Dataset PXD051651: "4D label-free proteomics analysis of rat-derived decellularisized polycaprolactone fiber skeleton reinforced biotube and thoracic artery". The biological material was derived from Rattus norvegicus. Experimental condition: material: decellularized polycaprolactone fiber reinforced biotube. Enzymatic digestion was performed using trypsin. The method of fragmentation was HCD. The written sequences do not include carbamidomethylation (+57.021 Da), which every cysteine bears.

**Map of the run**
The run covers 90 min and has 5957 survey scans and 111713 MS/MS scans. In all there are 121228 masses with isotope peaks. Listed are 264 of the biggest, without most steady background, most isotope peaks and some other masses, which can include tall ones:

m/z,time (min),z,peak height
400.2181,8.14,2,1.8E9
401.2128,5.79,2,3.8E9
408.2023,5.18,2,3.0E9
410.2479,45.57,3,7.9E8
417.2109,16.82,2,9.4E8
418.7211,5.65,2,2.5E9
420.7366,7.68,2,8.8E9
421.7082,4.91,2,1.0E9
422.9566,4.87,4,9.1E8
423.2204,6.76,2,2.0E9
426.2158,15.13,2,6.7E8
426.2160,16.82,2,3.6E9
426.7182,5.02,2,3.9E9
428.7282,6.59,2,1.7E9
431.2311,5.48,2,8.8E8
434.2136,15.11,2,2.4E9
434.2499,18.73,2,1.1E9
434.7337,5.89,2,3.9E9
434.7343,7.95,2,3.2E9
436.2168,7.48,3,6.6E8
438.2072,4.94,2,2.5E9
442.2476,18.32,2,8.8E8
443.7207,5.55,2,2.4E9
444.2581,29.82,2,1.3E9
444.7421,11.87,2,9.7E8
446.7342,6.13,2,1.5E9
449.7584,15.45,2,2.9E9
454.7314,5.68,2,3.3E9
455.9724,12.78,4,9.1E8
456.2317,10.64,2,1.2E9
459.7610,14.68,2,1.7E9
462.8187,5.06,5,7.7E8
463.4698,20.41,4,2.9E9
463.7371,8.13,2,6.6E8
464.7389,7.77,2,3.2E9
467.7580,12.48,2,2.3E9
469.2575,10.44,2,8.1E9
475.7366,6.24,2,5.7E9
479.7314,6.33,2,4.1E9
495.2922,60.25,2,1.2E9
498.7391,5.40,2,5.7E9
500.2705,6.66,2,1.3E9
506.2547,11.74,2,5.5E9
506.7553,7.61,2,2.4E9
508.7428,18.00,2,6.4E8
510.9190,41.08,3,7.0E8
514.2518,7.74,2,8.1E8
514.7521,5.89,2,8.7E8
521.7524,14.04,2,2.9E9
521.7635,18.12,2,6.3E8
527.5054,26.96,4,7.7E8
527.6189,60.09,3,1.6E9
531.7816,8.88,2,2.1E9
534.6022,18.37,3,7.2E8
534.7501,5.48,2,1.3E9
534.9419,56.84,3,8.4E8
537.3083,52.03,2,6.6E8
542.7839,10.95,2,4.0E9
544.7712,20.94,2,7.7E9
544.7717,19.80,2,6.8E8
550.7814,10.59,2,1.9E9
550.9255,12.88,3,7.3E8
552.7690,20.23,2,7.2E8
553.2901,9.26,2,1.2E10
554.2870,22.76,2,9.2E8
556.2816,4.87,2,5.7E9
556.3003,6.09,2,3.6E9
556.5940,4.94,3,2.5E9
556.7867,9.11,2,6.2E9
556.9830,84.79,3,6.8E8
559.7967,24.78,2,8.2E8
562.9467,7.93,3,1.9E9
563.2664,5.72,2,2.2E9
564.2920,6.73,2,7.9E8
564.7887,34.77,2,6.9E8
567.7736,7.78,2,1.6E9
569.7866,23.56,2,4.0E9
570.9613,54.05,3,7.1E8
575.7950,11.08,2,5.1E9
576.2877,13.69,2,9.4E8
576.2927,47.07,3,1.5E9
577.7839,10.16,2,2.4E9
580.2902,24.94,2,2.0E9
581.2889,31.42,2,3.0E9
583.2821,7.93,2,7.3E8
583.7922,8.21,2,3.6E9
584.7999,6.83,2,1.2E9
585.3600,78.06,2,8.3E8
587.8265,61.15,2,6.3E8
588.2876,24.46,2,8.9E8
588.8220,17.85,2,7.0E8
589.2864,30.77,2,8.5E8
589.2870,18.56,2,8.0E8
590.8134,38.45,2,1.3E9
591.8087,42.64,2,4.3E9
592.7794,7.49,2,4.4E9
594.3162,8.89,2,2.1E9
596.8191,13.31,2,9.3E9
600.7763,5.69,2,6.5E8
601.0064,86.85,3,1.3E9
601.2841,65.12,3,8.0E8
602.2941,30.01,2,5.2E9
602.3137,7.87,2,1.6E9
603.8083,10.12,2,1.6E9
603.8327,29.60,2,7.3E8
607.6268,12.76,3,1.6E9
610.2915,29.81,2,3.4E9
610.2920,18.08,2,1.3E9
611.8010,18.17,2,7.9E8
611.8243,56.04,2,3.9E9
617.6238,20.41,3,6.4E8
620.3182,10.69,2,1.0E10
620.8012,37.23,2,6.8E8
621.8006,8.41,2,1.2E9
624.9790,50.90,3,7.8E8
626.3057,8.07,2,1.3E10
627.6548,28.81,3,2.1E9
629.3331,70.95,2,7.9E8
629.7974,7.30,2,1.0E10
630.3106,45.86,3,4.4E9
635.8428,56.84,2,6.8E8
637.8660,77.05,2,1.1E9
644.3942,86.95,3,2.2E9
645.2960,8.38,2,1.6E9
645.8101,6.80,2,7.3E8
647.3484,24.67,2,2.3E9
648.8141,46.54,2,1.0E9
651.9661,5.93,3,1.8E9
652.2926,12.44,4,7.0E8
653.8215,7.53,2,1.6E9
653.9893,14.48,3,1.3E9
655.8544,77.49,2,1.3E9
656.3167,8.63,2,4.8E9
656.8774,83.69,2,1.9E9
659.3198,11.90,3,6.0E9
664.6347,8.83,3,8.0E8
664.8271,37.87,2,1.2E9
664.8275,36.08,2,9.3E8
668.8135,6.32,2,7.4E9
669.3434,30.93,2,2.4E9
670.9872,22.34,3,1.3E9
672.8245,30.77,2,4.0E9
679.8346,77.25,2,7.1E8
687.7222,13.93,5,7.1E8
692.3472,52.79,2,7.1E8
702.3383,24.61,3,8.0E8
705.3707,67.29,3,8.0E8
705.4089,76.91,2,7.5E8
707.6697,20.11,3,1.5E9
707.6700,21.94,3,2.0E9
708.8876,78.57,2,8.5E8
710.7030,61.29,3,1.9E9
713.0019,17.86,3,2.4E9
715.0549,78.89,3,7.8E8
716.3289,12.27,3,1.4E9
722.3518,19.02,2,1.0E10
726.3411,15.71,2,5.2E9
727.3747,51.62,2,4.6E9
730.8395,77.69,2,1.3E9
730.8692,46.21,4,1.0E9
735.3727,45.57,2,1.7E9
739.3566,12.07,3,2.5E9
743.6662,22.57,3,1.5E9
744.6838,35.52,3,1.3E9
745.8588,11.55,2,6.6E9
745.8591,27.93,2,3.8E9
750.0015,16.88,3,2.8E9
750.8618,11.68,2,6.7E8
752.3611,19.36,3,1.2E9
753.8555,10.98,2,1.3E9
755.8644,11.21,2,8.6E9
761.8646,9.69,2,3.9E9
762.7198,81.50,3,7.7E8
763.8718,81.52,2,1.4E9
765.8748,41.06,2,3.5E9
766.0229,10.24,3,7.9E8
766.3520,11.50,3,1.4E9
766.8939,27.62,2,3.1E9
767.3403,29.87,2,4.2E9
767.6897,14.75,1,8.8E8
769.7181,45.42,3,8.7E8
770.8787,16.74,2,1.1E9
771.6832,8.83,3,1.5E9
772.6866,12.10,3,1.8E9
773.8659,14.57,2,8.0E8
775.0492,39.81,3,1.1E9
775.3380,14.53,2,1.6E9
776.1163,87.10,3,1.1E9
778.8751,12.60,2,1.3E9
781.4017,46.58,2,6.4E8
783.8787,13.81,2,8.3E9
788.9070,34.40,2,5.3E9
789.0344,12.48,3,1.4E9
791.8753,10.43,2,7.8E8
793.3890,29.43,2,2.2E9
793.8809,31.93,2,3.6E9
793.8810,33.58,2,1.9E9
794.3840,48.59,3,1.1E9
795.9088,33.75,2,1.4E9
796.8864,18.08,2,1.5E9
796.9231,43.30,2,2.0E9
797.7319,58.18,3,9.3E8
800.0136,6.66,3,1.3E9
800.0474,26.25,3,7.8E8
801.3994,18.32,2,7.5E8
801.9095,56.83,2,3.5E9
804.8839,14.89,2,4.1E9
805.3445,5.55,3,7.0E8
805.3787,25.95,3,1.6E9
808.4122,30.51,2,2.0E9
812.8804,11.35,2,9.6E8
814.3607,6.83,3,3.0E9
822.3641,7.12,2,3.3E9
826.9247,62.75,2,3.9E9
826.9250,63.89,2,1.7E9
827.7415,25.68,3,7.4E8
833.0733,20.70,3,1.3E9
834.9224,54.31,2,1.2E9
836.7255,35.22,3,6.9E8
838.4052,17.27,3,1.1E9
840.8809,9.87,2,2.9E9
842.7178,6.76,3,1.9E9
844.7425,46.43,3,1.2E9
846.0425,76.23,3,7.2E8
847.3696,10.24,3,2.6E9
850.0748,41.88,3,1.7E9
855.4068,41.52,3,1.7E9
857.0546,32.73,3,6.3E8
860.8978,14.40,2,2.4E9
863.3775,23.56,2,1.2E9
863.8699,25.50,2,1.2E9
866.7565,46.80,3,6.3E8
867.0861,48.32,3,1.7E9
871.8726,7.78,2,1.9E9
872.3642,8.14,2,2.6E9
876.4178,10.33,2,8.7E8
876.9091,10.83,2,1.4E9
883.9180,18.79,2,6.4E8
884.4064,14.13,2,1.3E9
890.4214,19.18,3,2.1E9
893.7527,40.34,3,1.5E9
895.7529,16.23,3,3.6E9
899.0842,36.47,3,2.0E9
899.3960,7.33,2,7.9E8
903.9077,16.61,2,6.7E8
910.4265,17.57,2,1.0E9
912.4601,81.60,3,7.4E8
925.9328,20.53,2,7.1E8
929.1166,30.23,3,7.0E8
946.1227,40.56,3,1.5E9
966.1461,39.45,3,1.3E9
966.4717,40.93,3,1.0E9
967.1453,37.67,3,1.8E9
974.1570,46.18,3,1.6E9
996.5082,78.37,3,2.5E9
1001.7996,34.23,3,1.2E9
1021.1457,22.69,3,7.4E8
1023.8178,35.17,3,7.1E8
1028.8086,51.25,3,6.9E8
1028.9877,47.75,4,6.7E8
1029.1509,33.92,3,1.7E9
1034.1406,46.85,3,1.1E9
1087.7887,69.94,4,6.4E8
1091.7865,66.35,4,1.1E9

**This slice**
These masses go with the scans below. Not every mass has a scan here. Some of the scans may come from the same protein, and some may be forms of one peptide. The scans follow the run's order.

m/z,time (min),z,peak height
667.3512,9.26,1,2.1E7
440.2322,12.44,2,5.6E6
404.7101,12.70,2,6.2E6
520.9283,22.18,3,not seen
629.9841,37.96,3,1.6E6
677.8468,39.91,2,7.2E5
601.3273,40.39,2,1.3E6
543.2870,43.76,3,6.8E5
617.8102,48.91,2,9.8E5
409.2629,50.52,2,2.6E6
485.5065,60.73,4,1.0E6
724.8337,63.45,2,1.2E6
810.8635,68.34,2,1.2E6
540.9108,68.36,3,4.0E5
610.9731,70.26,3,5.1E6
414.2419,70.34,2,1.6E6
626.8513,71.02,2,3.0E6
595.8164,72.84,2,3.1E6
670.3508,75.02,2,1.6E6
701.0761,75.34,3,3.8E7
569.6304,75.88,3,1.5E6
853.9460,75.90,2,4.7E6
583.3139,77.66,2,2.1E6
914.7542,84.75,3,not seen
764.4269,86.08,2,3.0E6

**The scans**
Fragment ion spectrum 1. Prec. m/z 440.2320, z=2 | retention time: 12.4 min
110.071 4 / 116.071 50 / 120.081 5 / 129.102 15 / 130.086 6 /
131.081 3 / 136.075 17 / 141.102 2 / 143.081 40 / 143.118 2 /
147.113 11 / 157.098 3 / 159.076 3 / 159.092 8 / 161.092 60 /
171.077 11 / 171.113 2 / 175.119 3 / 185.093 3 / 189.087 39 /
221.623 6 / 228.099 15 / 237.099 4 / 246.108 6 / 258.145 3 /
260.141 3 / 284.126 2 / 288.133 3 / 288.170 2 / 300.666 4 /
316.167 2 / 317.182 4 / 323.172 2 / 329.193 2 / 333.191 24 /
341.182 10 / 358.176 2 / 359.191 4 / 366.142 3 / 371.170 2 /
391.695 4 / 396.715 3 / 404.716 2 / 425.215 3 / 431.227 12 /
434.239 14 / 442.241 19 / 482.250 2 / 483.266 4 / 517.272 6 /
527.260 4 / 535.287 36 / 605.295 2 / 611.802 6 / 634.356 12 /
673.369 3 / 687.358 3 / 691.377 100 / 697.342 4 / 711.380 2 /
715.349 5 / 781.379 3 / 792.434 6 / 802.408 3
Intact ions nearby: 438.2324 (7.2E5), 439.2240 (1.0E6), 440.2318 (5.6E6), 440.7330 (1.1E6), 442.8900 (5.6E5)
Possible peptides:
1) STGVTTWK, 99%
Identified fragments: 129.102 (y1-H2O), 130.086 (y1-NH3), 131.081 (int TG-CO), 147.113 (y1), 157.098 (int GV), 159.076 (int TG), 159.092 (imm. W), 161.092 (a2), 171.077 (b2-H2O), 189.087 (b2), 228.099 (b3-H2O), 246.108 (b3), 258.145 (int TGV), 260.141 (int TW-CO), 288.133 (int TW), 316.167 (y2-NH3), 333.191 (y2), 359.191 (int TGVT), 396.715 (y7++), 431.227 (parent-H2O++), 434.239 (y3), 517.272 (y4-H2O), 535.287 (y4), 634.356 (y5), 673.369 (y6-H2O), 691.377 (y6)

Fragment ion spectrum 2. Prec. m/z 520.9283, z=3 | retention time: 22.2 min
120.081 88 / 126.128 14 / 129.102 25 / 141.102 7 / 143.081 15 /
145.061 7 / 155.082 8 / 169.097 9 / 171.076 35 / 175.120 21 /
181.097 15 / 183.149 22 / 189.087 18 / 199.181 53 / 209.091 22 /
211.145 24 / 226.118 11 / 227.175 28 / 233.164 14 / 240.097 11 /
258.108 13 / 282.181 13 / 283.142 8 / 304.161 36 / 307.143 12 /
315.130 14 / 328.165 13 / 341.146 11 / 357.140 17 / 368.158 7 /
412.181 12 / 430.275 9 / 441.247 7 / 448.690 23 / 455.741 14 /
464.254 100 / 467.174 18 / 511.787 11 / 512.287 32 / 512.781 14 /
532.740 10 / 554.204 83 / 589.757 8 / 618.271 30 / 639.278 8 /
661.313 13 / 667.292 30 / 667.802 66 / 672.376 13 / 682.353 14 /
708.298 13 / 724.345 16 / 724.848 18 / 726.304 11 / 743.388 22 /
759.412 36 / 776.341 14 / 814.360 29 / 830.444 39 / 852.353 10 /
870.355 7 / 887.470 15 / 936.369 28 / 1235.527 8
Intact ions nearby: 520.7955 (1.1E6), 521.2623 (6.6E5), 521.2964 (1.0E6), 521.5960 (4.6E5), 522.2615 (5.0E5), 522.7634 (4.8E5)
Possible peptides:
1) ILVGNKCDLEDER, 99%
Identified fragments: 175.120 (y1), 199.181 (a2), 227.175 (b2), 304.161 (y2), 532.740 (y8++), 589.757 (y9++), 618.271 (y10++), 661.313 (y5), 667.802 (y11++), 724.345 (y12++), 724.848 (y12++ isotope), 776.341 (y6), 936.369 (y7), 1235.527 (y10)

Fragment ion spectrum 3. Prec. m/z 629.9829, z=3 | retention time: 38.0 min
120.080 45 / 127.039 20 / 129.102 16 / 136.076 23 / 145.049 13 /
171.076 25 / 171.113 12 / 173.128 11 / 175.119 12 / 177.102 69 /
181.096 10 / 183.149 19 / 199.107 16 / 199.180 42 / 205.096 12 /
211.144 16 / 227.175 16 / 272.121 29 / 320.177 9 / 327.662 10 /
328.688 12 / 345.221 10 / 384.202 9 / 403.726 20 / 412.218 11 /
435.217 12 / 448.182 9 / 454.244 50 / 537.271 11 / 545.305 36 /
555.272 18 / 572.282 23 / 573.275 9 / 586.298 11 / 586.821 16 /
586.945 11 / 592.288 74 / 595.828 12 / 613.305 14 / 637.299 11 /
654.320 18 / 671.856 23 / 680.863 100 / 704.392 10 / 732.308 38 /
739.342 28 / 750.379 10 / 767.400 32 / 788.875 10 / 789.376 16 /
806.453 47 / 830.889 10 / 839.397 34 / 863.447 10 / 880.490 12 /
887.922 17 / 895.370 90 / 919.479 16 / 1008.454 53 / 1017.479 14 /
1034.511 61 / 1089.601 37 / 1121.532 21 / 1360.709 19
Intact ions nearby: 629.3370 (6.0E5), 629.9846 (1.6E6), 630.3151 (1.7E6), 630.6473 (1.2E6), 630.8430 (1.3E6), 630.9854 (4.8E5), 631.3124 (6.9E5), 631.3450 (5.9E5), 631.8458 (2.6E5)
Possible peptides:
1) LPTVNNQLIYCHSNSK, 99%
Identified fragments: 129.102 (y1-H2O), 136.076 (imm. Y), 183.149 (a2), 211.144 (b2), 412.218 (int PTVN), 435.217 (y4), 448.182 (y7++), 572.282 (y5), 592.288 (y15+++), 654.320 (int PTVNNQ), 732.308 (y6), 739.342 (y12++), 750.379 (b7-NH3), 767.400 (b7), 788.875 (y13++), 789.376 (y13++ isotope), 830.889 (y14-NH3++), 839.397 (y14++), 863.447 (b8-NH3), 880.490 (b8), 887.922 (y15++), 895.370 (y7), 1008.454 (y8), 1121.532 (y9)

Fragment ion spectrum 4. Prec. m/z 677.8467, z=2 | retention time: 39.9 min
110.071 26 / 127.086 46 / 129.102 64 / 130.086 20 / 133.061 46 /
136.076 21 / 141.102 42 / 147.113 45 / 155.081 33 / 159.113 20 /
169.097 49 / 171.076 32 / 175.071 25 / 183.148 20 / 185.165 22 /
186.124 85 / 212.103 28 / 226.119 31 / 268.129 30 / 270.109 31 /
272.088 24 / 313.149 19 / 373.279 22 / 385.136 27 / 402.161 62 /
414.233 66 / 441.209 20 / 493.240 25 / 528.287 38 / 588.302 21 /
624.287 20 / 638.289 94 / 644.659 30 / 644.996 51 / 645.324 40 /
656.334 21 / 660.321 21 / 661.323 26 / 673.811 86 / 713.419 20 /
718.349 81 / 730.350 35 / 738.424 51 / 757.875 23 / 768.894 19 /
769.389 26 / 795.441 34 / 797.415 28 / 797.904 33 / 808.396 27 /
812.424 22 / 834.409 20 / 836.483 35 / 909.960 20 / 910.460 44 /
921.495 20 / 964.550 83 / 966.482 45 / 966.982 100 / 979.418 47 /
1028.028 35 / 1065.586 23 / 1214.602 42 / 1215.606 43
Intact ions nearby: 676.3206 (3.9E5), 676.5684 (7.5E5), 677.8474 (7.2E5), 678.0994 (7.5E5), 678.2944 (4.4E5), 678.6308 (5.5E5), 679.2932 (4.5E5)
Possible peptides:
1) DSSTGANSYVIIK, 90%
Identified fragments: 129.102 (y1-H2O), 130.086 (y1-NH3), 136.076 (imm. Y), 147.113 (y1), 175.071 (a2), 272.088 (b3-H2O), 373.279 (y3), 836.483 (y7), 964.550 (y9), 1065.586 (y10)

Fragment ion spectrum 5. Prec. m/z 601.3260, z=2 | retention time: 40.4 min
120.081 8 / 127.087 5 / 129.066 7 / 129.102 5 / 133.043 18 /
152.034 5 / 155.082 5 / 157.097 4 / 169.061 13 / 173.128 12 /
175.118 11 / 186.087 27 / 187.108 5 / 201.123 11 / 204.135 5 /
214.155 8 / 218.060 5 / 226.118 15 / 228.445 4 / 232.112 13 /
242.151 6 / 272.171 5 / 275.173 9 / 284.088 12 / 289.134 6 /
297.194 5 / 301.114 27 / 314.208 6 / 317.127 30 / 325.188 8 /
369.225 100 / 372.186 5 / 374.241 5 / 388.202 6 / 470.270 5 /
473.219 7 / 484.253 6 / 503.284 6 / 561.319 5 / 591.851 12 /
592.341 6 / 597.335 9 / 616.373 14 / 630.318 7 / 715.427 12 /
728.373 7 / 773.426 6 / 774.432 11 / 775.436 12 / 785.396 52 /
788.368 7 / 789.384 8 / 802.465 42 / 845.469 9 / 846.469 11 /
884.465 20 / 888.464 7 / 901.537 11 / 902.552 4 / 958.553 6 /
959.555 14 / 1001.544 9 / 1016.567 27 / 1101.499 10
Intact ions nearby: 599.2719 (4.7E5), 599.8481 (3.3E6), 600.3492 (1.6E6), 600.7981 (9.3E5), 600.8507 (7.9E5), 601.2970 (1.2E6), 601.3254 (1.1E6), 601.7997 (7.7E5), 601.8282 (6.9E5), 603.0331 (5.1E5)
Possible peptides:
1) GQDVSVLEVAGK, 99%
Identified fragments: 129.102 (y1-H2O), 169.061 (b2-NH3), 186.087 (b2), 187.108 (y2-NH3), 204.135 (y2), 275.173 (y3), 284.088 (b3-NH3), 301.114 (b3), 374.241 (y4), 503.284 (y5), 616.373 (y6), 802.465 (y8), 901.537 (y9), 1016.567 (y10)

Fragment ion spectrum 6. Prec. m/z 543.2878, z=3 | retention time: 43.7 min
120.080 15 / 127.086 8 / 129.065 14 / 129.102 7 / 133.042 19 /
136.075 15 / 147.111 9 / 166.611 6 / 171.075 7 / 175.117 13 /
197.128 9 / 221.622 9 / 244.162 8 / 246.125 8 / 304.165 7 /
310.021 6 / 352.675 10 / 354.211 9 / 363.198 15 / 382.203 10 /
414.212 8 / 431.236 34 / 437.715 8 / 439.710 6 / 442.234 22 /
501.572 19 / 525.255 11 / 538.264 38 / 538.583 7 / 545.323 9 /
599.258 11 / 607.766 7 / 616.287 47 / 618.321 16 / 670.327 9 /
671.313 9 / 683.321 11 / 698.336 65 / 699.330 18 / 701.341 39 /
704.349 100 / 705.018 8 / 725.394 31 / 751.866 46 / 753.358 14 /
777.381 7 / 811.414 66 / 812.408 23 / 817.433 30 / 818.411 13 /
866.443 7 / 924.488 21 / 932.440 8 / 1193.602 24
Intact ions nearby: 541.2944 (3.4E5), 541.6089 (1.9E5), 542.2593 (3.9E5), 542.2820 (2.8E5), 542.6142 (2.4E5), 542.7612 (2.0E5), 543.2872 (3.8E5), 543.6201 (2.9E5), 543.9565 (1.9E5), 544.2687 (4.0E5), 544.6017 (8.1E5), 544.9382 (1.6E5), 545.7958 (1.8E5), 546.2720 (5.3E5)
Possible peptides:
1) KPEDEVLICIQQR, 99%
Identified fragments: 133.042 (imm. C(cam)), 175.117 (y1), 352.675 (y5++), 414.212 (y3-NH3), 431.236 (y3), 599.258 (b5), 683.321 (int PEDEVL), 698.336 (b6), 704.349 (y5), 811.414 (b7), 817.433 (y6), 924.488 (b8)

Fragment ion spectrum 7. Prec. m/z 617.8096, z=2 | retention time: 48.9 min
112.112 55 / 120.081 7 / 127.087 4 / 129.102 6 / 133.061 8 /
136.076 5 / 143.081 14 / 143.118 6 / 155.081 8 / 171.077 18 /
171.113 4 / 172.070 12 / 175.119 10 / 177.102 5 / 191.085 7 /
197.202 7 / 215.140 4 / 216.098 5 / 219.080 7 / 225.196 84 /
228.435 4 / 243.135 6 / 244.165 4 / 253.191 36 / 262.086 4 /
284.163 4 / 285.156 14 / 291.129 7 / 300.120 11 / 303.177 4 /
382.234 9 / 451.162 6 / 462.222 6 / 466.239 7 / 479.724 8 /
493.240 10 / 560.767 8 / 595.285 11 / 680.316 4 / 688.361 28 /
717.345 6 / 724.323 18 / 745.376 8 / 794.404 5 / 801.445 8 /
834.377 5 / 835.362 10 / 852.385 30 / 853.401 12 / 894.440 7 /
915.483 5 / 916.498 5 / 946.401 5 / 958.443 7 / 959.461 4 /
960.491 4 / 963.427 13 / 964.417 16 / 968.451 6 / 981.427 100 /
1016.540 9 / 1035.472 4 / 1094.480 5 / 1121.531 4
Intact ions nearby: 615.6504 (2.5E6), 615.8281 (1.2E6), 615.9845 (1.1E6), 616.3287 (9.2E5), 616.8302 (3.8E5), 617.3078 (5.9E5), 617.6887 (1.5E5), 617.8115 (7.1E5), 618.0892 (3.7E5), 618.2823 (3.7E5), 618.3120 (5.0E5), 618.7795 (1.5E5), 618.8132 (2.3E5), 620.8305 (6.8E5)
Possible peptides:
1) SMTNIN[Deamidated]DGLLR, 60%
Identified fragments: 175.119 (y1), 191.085 (a2), 219.080 (b2), 688.361 (y6), 801.445 (y7), 915.483 (y8), 1016.540 (y9)

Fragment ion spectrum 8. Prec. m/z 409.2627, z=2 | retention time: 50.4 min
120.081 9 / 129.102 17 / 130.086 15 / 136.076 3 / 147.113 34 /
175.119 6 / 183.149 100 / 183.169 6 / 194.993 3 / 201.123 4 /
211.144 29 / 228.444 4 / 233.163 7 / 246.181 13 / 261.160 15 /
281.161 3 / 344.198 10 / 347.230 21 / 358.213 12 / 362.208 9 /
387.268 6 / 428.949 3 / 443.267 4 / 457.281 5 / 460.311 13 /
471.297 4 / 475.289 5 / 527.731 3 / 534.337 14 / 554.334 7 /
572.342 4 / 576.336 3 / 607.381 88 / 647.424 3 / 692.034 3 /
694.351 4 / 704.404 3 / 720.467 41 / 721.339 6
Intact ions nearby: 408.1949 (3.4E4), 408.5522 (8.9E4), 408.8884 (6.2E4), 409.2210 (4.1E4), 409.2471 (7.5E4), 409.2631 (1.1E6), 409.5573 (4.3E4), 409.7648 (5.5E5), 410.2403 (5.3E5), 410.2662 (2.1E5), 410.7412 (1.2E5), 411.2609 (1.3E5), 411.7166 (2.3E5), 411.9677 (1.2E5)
Possible peptides:
1) PIFITVK, 99%
Identified fragments: 120.081 (imm. F), 129.102 (y1-H2O), 130.086 (y1-NH3), 147.113 (y1), 183.149 (a2), 201.123 (int TV), 211.144 (b2), 233.163 (int IF-CO), 246.181 (y2), 261.160 (int IF), 344.198 (int FIT-H2O), 347.230 (y3), 358.213 (b3), 362.208 (int FIT), 460.311 (y4), 471.297 (b4), 475.289 (int IFIT), 554.334 (b5-H2O), 572.342 (b5), 607.381 (y5), 720.467 (y6)

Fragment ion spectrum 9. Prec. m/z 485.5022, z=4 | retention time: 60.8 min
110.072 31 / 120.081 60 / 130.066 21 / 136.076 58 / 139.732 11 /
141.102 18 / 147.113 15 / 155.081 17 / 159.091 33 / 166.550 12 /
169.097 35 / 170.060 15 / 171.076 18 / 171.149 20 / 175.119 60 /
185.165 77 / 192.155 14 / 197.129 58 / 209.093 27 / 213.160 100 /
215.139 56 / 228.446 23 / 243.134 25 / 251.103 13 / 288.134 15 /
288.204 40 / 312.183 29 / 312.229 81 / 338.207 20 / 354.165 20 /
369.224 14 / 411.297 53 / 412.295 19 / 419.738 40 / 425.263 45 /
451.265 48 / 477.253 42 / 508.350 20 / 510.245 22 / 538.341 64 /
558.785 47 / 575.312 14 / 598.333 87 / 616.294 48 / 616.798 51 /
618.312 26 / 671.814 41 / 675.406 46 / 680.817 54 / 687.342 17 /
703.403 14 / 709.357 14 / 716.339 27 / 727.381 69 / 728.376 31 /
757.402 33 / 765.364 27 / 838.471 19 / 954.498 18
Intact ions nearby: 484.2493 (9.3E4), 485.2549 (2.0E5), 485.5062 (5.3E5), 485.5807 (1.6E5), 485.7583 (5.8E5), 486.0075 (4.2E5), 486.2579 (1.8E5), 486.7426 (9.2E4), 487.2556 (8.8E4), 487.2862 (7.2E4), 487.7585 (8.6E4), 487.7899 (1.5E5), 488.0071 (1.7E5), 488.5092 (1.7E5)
Possible peptides:
1) VLVVPAEDYDYHILHR, 90%
Identified fragments: 110.072 (imm. H), 136.076 (imm. Y), 141.102 (int PA-CO), 169.097 (int PA), 175.119 (y1), 185.165 (a2), 197.129 (int VP), 213.160 (b2), 312.229 (b3), 338.207 (y5++), 411.297 (b4), 419.738 (y6++), 425.263 (y3), 477.253 (y7++), 508.350 (b5), 510.245 (y12+++), 558.785 (y8++), 616.294 (y9++), 616.798 (y9++ isotope), 671.814 (y10-H2O++), 675.406 (y5), 680.817 (y10++), 716.339 (y11++), 838.471 (y6)

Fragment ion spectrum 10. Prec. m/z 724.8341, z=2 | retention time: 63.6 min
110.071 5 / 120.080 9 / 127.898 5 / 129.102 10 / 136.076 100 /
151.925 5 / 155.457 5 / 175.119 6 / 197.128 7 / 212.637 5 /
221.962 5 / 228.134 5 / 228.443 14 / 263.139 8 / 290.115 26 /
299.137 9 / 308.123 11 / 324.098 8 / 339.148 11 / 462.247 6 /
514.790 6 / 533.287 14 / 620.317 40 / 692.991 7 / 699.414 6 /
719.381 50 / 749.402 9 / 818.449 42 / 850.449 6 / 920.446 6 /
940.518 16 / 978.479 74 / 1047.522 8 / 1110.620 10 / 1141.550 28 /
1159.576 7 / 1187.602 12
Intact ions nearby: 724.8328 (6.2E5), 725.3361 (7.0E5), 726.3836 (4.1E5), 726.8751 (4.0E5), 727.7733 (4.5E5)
Possible peptides:
1) GSYYCVVSAWTR, 99%
Identified fragments: 136.076 (imm. Y), 175.119 (y1), 290.115 (b3-H2O), 308.123 (b3), 462.247 (y3), 533.287 (y4), 620.317 (y5), 719.381 (y6), 818.449 (y7), 978.479 (y8), 1141.550 (y9)

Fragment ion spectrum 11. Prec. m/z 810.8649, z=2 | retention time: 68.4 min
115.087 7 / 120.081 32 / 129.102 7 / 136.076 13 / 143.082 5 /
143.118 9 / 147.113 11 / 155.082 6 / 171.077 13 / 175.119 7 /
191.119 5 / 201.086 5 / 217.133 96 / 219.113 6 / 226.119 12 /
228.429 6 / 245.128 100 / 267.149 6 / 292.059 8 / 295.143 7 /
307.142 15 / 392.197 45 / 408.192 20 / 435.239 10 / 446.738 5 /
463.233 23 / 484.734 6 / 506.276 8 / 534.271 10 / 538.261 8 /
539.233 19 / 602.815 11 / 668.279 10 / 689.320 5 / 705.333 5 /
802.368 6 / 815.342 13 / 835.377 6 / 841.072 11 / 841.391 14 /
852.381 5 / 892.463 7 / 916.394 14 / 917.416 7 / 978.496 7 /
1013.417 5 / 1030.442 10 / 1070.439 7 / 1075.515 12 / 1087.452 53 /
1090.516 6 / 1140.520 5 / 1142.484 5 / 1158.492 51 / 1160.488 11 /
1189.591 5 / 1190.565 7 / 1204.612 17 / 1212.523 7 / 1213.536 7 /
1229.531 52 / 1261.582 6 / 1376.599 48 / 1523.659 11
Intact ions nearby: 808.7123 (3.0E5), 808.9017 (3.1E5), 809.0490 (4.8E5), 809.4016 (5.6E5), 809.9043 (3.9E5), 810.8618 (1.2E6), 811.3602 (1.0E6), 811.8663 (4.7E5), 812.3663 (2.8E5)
Possible peptides:
1) PFFAAGNTFEMTCK, 99%
Identified fragments: 115.087 (int AA-CO), 120.081 (imm. F), 129.102 (y1-H2O), 143.082 (int AA), 147.113 (y1), 191.119 (int FA-CO), 217.133 (a2), 219.113 (int FA), 245.128 (b2), 267.149 (int FF-CO), 295.143 (int FF), 307.142 (y2), 392.197 (b3), 408.192 (y3), 435.239 (a4), 463.233 (b4), 506.276 (a5), 534.271 (b5), 539.233 (y4), 668.279 (y5), 705.333 (b7), 815.342 (y6), 916.394 (y7), 1013.417 (y8-NH3), 1030.442 (y8), 1070.439 (y9-NH3), 1087.452 (y9), 1158.492 (y10), 1213.536 (b11), 1229.531 (y11), 1376.599 (y12), 1523.659 (y13)

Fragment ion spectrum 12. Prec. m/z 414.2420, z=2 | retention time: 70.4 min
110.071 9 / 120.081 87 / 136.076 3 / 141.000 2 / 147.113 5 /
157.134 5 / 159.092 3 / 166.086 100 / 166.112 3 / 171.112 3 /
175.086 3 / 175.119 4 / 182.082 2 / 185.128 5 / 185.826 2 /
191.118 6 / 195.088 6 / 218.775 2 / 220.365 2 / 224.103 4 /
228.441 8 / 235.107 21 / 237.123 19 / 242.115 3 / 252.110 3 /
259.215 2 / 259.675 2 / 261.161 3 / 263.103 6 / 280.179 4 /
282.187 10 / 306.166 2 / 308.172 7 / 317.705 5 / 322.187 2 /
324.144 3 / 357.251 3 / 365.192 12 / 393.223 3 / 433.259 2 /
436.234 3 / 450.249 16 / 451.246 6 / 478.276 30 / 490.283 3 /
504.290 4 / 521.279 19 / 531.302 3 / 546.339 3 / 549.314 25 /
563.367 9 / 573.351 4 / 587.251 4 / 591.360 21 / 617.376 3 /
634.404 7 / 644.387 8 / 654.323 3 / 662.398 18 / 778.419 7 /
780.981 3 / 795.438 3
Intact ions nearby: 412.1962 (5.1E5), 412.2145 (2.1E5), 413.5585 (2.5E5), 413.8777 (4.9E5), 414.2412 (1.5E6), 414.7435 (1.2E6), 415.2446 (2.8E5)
Possible peptides:
1) LGHGLLAF, 98%
Identified fragments: 110.071 (imm. H), 120.081 (imm. F), 157.134 (int LA-CO), 166.086 (y1), 171.112 (b2), 185.128 (int LA), 195.088 (int GH), 237.123 (y2), 252.110 (int GHG), 280.179 (a3), 308.172 (b3), 365.192 (b4), 478.276 (b5), 563.367 (a6), 573.351 (b6-H2O), 591.360 (b6), 634.404 (a7), 644.387 (b7-H2O), 662.398 (b7)

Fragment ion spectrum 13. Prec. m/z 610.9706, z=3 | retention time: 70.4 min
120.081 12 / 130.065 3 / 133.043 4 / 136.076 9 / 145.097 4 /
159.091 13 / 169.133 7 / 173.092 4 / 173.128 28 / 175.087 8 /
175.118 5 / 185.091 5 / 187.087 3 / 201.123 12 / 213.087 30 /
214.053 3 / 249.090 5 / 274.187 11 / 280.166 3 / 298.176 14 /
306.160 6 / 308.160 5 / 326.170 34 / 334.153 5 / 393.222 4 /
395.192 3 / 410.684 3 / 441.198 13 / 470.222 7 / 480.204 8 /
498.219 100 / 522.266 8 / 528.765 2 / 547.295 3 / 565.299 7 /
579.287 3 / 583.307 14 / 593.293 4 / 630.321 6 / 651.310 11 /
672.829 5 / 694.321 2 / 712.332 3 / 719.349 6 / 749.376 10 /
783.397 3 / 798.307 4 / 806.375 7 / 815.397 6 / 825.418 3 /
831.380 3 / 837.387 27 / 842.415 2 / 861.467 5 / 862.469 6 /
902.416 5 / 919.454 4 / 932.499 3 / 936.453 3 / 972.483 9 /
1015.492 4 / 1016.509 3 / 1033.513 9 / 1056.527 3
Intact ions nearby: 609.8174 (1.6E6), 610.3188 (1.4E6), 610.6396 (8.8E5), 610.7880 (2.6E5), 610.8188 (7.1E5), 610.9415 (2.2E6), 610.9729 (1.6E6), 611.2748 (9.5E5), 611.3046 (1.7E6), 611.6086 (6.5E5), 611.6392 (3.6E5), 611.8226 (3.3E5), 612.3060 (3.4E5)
Possible peptides:
1) FWLQAEHLSPDANFR, 90%
Identified fragments: 120.081 (imm. F), 159.091 (imm. W), 175.118 (y1), 306.160 (a2), 334.153 (b2), 528.765 (y9++), 593.293 (y10++), 719.349 (y6), 749.376 (y13++), 806.375 (y7), 842.415 (y14++), 919.454 (y8), 1056.527 (y9)
Further peaks fit a co-eluting peptide: SLADVDTILAHTM[Oxidation]GDVR (3+, m/z 610.64): 201.123 (b2), 274.187 (y2), 694.321 (y6), 831.380 (y7), 902.416 (y8), 1015.492 (y9)

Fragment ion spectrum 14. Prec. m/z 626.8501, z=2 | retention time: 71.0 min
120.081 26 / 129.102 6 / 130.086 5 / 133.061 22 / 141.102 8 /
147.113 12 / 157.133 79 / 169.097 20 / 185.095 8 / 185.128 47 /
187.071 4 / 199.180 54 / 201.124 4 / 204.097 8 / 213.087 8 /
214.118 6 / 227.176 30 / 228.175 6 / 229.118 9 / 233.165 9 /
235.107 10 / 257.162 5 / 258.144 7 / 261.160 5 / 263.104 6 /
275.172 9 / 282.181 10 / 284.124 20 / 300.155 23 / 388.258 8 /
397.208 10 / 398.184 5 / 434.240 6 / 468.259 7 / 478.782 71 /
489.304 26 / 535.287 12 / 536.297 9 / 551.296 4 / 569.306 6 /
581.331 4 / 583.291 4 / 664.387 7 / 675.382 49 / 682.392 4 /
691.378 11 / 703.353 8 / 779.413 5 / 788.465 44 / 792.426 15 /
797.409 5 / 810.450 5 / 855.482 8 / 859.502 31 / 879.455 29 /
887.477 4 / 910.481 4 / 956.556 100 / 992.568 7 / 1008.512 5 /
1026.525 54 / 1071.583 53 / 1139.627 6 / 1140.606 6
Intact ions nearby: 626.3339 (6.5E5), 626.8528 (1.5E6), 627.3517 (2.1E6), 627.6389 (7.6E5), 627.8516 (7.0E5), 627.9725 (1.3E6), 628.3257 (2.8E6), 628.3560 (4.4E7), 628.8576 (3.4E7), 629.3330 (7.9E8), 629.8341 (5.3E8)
Against scan 1, this peptide measures about 373.24 Da heavier. Recurring here: that scan's y1, y3, y4 and y6.
Possible peptides:
1) ILFSTGVTTWK, 99%
Identified fragments: 120.081 (imm. F), 129.102 (y1-H2O), 130.086 (y1-NH3), 147.113 (y1), 199.180 (a2), 227.176 (b2), 258.144 (int TGV), 434.240 (y3), 535.287 (y4), 691.378 (y6), 792.426 (y7), 879.455 (y8), 1008.512 (y9-H2O), 1026.525 (y9)

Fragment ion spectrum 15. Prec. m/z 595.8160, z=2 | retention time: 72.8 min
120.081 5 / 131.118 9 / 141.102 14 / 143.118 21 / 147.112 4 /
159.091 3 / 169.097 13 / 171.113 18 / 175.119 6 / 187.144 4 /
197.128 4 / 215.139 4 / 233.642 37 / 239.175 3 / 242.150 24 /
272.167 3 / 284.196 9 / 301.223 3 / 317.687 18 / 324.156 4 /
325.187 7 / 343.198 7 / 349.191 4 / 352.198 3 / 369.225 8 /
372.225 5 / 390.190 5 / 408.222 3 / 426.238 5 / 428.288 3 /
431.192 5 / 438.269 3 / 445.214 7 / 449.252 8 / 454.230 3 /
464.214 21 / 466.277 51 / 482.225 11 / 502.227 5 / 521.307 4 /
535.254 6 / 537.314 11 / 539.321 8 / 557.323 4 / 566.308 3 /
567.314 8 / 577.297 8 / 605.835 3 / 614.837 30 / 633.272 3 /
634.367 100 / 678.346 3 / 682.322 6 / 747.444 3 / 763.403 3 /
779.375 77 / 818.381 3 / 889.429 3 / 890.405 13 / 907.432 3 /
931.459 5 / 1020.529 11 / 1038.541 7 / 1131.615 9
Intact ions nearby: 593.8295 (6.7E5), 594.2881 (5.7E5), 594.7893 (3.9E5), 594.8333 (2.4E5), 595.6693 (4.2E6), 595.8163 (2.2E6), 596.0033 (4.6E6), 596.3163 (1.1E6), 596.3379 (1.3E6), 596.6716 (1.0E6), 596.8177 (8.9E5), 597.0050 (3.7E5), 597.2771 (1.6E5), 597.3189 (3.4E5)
Possible peptides:
1) GILQPFADAMK, 99%
Identified fragments: 120.081 (imm. F), 143.118 (a2), 147.112 (y1), 171.113 (b2), 284.196 (b3), 349.191 (y3), 390.190 (y7++), 431.192 (int PFAD), 445.214 (y8-H2O++), 464.214 (y4), 502.227 (int PFADA), 535.254 (y5), 633.272 (int PFADAM), 682.322 (y6), 779.375 (y7), 889.429 (y8-H2O), 890.405 (y8-NH3), 907.432 (y8)

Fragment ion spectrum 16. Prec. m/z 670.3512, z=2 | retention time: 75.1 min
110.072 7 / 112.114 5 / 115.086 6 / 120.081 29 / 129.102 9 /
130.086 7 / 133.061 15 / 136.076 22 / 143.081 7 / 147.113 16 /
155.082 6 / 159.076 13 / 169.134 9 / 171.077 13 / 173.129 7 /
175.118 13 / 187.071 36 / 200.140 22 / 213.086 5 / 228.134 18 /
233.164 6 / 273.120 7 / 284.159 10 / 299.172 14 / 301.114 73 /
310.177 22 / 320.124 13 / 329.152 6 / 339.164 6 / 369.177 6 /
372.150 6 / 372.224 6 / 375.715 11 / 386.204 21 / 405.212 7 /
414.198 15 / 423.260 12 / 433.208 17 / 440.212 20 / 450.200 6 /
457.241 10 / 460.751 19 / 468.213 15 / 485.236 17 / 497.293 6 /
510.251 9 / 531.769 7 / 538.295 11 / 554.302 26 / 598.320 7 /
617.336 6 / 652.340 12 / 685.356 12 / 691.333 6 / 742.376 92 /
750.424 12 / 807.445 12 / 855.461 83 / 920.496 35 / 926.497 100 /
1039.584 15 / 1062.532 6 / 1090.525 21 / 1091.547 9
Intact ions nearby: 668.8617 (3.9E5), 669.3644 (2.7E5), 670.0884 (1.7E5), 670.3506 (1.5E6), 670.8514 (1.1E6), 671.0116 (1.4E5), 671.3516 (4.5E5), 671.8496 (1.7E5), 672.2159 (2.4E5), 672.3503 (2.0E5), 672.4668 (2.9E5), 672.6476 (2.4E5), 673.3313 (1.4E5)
Possible peptides:
1) GENLAIGFDIYK, 99%
Identified fragments: 120.081 (imm. F), 129.102 (y1-H2O), 130.086 (y1-NH3), 136.076 (imm. Y), 147.113 (y1), 159.076 (a2), 187.071 (b2), 200.140 (int NL-CO), 228.134 (int NL), 273.120 (a3), 299.172 (int NLA), 301.114 (b3), 310.177 (y2), 320.124 (int GFD), 386.204 (a4), 414.198 (b4), 423.260 (y3), 433.208 (int IGFD), 457.241 (a5), 468.213 (b5-NH3), 485.236 (b5), 598.320 (b6), 685.356 (y5), 742.376 (y6), 855.461 (y7), 926.497 (y8), 1039.584 (y9)

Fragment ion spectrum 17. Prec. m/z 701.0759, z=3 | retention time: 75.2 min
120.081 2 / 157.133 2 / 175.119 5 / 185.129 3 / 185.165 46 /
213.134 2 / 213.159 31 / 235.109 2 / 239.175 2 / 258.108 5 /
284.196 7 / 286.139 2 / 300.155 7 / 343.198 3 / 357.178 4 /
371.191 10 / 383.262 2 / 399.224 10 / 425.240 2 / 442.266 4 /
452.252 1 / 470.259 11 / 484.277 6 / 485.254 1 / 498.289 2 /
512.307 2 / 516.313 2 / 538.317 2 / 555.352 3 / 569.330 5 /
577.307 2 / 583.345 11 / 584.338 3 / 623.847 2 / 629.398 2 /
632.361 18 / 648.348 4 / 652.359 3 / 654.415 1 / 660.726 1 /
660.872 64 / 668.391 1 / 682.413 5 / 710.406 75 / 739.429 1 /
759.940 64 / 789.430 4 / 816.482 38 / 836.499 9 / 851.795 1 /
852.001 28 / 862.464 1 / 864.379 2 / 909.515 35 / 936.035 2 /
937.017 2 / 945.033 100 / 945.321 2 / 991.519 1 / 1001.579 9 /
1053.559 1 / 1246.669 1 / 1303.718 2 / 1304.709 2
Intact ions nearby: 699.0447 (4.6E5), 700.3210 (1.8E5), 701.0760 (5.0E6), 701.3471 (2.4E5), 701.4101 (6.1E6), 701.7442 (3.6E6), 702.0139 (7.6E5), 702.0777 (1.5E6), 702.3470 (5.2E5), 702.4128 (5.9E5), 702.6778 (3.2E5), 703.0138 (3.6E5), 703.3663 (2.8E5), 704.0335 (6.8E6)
Possible peptides:
1) VLADALVVGPSSRPPPGLSLR, 99%
Identified fragments: 157.133 (int LA-CO), 175.119 (y1), 185.129 (int LA), 185.165 (a2), 213.159 (b2), 258.108 (int ADA), 284.196 (b3), 300.155 (int LAD), 371.191 (int LADA), 383.262 (int ALVV), 399.224 (b4), 442.266 (a5), 452.252 (b5-H2O), 470.259 (b5), 555.352 (a6), 583.345 (b6), 623.847 (y12-NH3++), 632.361 (y12++), 652.359 (y13-NH3++), 654.415 (a7), 660.872 (y13++), 682.413 (b7), 710.406 (y14++), 759.940 (y15++), 816.482 (y16++), 836.499 (y8), 852.001 (y17++), 909.515 (y18++), 936.035 (y19-H2O++), 945.033 (y19++), 1001.579 (y20++), 1303.718 (y13-NH3)

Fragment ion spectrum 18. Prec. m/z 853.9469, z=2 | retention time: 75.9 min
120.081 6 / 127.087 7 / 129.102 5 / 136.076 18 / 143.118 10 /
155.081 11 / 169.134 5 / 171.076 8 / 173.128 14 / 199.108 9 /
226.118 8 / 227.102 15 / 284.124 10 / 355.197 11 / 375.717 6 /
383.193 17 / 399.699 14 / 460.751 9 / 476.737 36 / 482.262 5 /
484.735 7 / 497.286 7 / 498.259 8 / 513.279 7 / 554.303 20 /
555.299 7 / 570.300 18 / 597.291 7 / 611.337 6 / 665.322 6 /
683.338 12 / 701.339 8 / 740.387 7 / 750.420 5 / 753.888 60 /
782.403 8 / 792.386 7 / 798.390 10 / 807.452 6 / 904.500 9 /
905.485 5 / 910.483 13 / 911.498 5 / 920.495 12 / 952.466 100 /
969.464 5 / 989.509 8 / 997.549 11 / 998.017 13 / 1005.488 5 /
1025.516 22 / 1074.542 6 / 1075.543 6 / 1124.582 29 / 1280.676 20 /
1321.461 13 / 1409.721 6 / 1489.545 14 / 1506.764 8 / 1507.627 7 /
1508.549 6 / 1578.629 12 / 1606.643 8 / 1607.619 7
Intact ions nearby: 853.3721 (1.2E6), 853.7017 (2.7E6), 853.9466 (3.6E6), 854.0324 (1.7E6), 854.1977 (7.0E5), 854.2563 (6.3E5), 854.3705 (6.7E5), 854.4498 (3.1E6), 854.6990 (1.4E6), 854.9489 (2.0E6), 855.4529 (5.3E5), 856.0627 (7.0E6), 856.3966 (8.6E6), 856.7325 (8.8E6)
Possible peptides:
1) SLPEGVVDGIEIYSTK, 99%
Identified fragments: 129.102 (y1-H2O), 136.076 (imm. Y), 173.128 (a2), 284.124 (int PEG), 383.193 (int PEGV), 482.262 (int PEGVV), 498.259 (y4), 597.291 (int PEGVVD), 611.337 (y5), 740.387 (y6), 753.888 (y14++), 910.483 (y8), 1025.516 (y9), 1124.582 (y10), 1280.676 (y12), 1409.721 (y13), 1506.764 (y14)

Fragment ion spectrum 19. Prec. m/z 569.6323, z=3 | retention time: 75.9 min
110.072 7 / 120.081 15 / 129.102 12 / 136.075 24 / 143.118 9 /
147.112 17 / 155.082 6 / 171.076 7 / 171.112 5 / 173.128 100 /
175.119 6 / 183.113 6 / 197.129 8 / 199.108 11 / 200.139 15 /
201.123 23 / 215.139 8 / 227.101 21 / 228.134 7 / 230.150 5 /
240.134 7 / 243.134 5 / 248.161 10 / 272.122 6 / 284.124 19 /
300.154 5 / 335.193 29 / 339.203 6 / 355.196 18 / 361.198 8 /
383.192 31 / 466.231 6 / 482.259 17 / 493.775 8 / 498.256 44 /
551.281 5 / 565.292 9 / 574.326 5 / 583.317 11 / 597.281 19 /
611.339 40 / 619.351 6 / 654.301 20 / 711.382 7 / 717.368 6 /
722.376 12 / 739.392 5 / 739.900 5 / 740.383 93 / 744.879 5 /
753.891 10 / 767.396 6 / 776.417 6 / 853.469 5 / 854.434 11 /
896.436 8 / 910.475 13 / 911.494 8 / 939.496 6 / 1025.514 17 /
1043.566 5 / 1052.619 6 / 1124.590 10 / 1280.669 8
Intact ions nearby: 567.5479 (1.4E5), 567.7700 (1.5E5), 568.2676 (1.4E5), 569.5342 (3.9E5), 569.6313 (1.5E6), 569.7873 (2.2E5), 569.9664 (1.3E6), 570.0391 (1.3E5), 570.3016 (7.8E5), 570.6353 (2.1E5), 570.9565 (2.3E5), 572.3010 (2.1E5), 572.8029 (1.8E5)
Same neutral mass as scan 18, in a different charge state and at about the same time. Recurring here: scan 18's y4, y5, y6, y8, y9, y10, y12 and y14++.
Possible peptides:
1) SLPEGVVDGIEIYSTK, 99%
Identified fragments: 129.102 (y1-H2O), 136.075 (imm. Y), 143.118 (int GI-CO), 147.112 (y1), 171.112 (int GI), 173.128 (a2), 183.113 (b2-H2O), 199.108 (int PE-CO), 201.123 (b2), 215.139 (int IE-CO), 227.101 (int PE), 230.150 (y2-H2O), 243.134 (int IE), 248.161 (y2), 272.122 (int VDG), 284.124 (int PEG), 300.154 (int GIE), 335.193 (y3), 383.192 (int PEGV), 466.231 (b5-H2O), 482.259 (int PEGVV), 498.256 (y4), 565.292 (b6-H2O), 583.317 (b6), 611.339 (y5), 722.376 (y6-H2O), 740.383 (y6), 744.879 (y14-H2O++), 753.891 (y14++), 853.469 (y7), 854.434 (b9), 910.475 (y8), 1025.514 (y9), 1124.590 (y10), 1280.669 (y12)

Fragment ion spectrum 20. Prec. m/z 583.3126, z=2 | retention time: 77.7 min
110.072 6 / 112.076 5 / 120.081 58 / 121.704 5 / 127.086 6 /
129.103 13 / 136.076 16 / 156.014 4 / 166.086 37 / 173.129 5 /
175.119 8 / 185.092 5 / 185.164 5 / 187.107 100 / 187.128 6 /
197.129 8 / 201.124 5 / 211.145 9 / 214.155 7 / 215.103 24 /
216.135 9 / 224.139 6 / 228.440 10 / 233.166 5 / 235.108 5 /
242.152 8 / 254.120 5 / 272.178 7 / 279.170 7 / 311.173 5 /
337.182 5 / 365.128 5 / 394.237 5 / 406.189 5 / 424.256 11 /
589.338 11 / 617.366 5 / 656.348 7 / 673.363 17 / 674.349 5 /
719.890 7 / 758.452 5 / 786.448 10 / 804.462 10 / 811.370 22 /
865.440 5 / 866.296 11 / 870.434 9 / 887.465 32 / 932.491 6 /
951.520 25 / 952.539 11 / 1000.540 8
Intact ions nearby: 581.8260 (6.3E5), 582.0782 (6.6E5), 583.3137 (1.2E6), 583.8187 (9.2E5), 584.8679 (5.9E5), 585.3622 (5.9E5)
Possible peptides:
1) DVFSKPVNIF, 90%
Identified fragments: 120.081 (imm. F), 166.086 (y1), 187.107 (a2), 197.129 (int PV), 215.103 (b2), 216.135 (int SK), 235.108 (int FS), 279.170 (y2), 311.173 (int PVN), 424.256 (int PVNI), 589.338 (y5), 656.348 (b6-H2O), 674.349 (b6), 786.448 (y7-H2O), 804.462 (y7), 870.434 (b8-NH3), 887.465 (b8), 951.520 (y8), 1000.540 (b9)

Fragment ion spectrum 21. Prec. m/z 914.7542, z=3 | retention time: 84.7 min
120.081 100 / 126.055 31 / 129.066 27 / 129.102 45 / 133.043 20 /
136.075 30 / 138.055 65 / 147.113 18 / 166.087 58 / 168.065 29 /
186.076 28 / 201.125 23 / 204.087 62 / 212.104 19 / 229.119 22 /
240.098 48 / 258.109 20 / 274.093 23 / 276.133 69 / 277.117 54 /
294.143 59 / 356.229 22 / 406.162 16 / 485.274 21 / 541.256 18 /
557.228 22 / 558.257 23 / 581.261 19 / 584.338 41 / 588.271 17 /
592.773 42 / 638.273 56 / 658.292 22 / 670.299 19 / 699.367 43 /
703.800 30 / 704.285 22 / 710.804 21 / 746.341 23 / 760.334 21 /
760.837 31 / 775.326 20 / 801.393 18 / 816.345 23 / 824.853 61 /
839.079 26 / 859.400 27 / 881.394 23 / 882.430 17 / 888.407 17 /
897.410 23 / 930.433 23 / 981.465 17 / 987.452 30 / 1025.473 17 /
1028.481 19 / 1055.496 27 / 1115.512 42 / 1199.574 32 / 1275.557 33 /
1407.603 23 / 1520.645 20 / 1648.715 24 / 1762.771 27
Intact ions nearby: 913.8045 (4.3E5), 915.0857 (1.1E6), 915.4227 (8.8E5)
Possible peptides:
1) KQVEVDCQQCMLEILDTAGTEQF, 99%
Identified fragments: 120.081 (b2-H2O++), 129.066 (int AG), 133.043 (imm. C(cam)), 166.087 (y1), 201.125 (int VE-CO), 229.119 (int VE), 240.098 (int EQ-H2O), 258.109 (int EQ), 276.133 (y2-H2O), 277.117 (y2-NH3), 294.143 (y2), 356.229 (b3), 406.162 (y3-NH3), 485.274 (b4), 558.257 (b9++), 581.261 (y5), 584.338 (b5), 638.273 (b10++), 699.367 (b6), 703.800 (b11++), 760.334 (b12++), 760.837 (b12++ isotope), 816.345 (b13-NH3++), 824.853 (b13++), 859.400 (b7), 881.394 (b14++), 981.465 (y9), 987.452 (b8), 1115.512 (b9), 1275.557 (b10), 1648.715 (b13)

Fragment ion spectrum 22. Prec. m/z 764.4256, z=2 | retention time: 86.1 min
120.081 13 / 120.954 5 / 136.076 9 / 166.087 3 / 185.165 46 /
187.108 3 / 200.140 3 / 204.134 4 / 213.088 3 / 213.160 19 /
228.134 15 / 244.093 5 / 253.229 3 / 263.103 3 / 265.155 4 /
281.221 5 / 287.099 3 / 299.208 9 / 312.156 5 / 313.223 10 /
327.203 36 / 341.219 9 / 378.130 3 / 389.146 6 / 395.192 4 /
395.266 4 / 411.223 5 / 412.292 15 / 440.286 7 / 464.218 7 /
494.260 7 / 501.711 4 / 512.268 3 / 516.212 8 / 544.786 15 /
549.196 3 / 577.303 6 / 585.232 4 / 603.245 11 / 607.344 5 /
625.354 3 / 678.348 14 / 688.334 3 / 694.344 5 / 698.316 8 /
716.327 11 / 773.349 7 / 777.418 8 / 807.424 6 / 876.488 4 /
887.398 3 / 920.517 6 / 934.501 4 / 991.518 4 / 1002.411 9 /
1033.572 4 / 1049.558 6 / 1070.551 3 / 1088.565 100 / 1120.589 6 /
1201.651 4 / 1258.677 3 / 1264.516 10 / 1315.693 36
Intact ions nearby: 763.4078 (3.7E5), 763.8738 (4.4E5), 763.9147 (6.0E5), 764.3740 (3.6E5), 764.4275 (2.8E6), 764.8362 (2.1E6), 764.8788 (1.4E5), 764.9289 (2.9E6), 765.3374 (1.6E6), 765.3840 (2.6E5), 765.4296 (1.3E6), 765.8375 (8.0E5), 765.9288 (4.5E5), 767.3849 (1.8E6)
Possible peptides:
1) VIGGLPDVVTIMEGK, 99%
Identified fragments: 185.165 (a2), 187.108 (y2-NH3), 204.134 (y2), 213.088 (int PD), 213.160 (b2), 228.134 (int IGG), 299.208 (a4), 312.156 (int PDV), 327.203 (b4), 341.219 (int IGGL), 411.223 (int PDVV), 412.292 (a5), 440.286 (b5), 464.218 (y4), 512.268 (int PDVVT), 544.786 (y10++), 577.303 (y5), 625.354 (int PDVVTI), 678.348 (y6), 777.418 (y7), 876.488 (y8), 991.518 (y9), 1070.551 (y10-H2O), 1088.565 (y10), 1201.651 (y11), 1258.677 (y12), 1315.693 (y13)
Further peaks fit a co-eluting peptide: ENYAELLDDGFLK (2+, m/z 763.87): 244.093 (b2), 694.344 (y6), 807.424 (y7), 1049.558 (y9), 1120.589 (y10)

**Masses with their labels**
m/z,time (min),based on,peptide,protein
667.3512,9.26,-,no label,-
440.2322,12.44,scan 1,STGVTTWK,Itih3
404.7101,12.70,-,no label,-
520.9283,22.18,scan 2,ILVGNKCDLEDER,Rap1a (or a close relative)
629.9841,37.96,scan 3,LPTVNNQLIYCHSNSK,Capn5
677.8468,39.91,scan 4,DSSTGANSYVIIK,Capn5
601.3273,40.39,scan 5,GQDVSVLEVAGK,Myom2
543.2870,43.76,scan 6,KPEDEVLICIQQR,Capn5
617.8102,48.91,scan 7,SMTNIN[Deamidated]DGLLR (uncertain),"Itih3, if the peptide is right"
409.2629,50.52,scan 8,PIFITVK,Ptgfrn
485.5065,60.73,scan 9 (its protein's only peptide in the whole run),VLVVPAEDYDYHILHR,Lama3 (rests on one peptide)
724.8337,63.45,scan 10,GSYYCVVSAWTR,Ptgfrn
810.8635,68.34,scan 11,PFFAAGNTFEMTCK,Ptgfrn
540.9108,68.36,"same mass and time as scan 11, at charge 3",PFFAAGNTFEMTCK,Ptgfrn
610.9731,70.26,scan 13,FWLQAEHLSPDANFR,Myom2
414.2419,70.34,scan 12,LGHGLLAF,Capn5
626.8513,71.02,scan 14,ILFSTGVTTWK,Itih3
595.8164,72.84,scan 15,GILQPFADAMK,Mt-nd1
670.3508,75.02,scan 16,GENLAIGFDIYK,Capn5
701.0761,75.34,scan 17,VLADALVVGPSSRPPPGLSLR,Ptgfrn
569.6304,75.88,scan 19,SLPEGVVDGIEIYSTK,Itih3
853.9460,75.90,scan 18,SLPEGVVDGIEIYSTK,Itih3
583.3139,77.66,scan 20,DVFSKPVNIF,Ptgfrn
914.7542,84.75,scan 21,KQVEVDCQQCMLEILDTAGTEQF,Rap1a
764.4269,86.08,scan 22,VIGGLPDVVTIMEGK,Myom2

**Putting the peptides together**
- Scans 1, 14, 18 and 19: 3 peptides of Inter-alpha-trypsin inhibitor heavy chain H3 (Itih3, Q63416). These scans cover residues 34-49 and 323-333 of its 887 residues. Scan 7 may belong here too.
- Scans 2 and 21: 2 peptides of Ras-related protein Rap-1A (Rap1a, P62836). These scans cover residues 42-64 and 112-124 of its 184 residues. 1 of the peptides could also come from a close relative.
- Scans 3, 4, 6, 12 and 16: 5 peptides of Calpain-5 (Capn5, G3V7U6). These scans cover residues 250-265, 374-381, 506-518, 529-540 and 641-653 of its 750 residues.
- Scans 5, 13 and 22: 3 peptides of Myomesin 2 (Myom2, A0A8I6AC90). These scans cover residues 1093-1107, 1267-1278 and 1406-1420 of its 1523 residues.
- Scans 8, 10, 11, 17 and 20: 5 peptides of Prostaglandin F2 receptor negative regulator (Ptgfrn, Q62786). These scans cover residues 140-160, 511-522, 533-542, 559-572 and 816-822 of its 879 residues.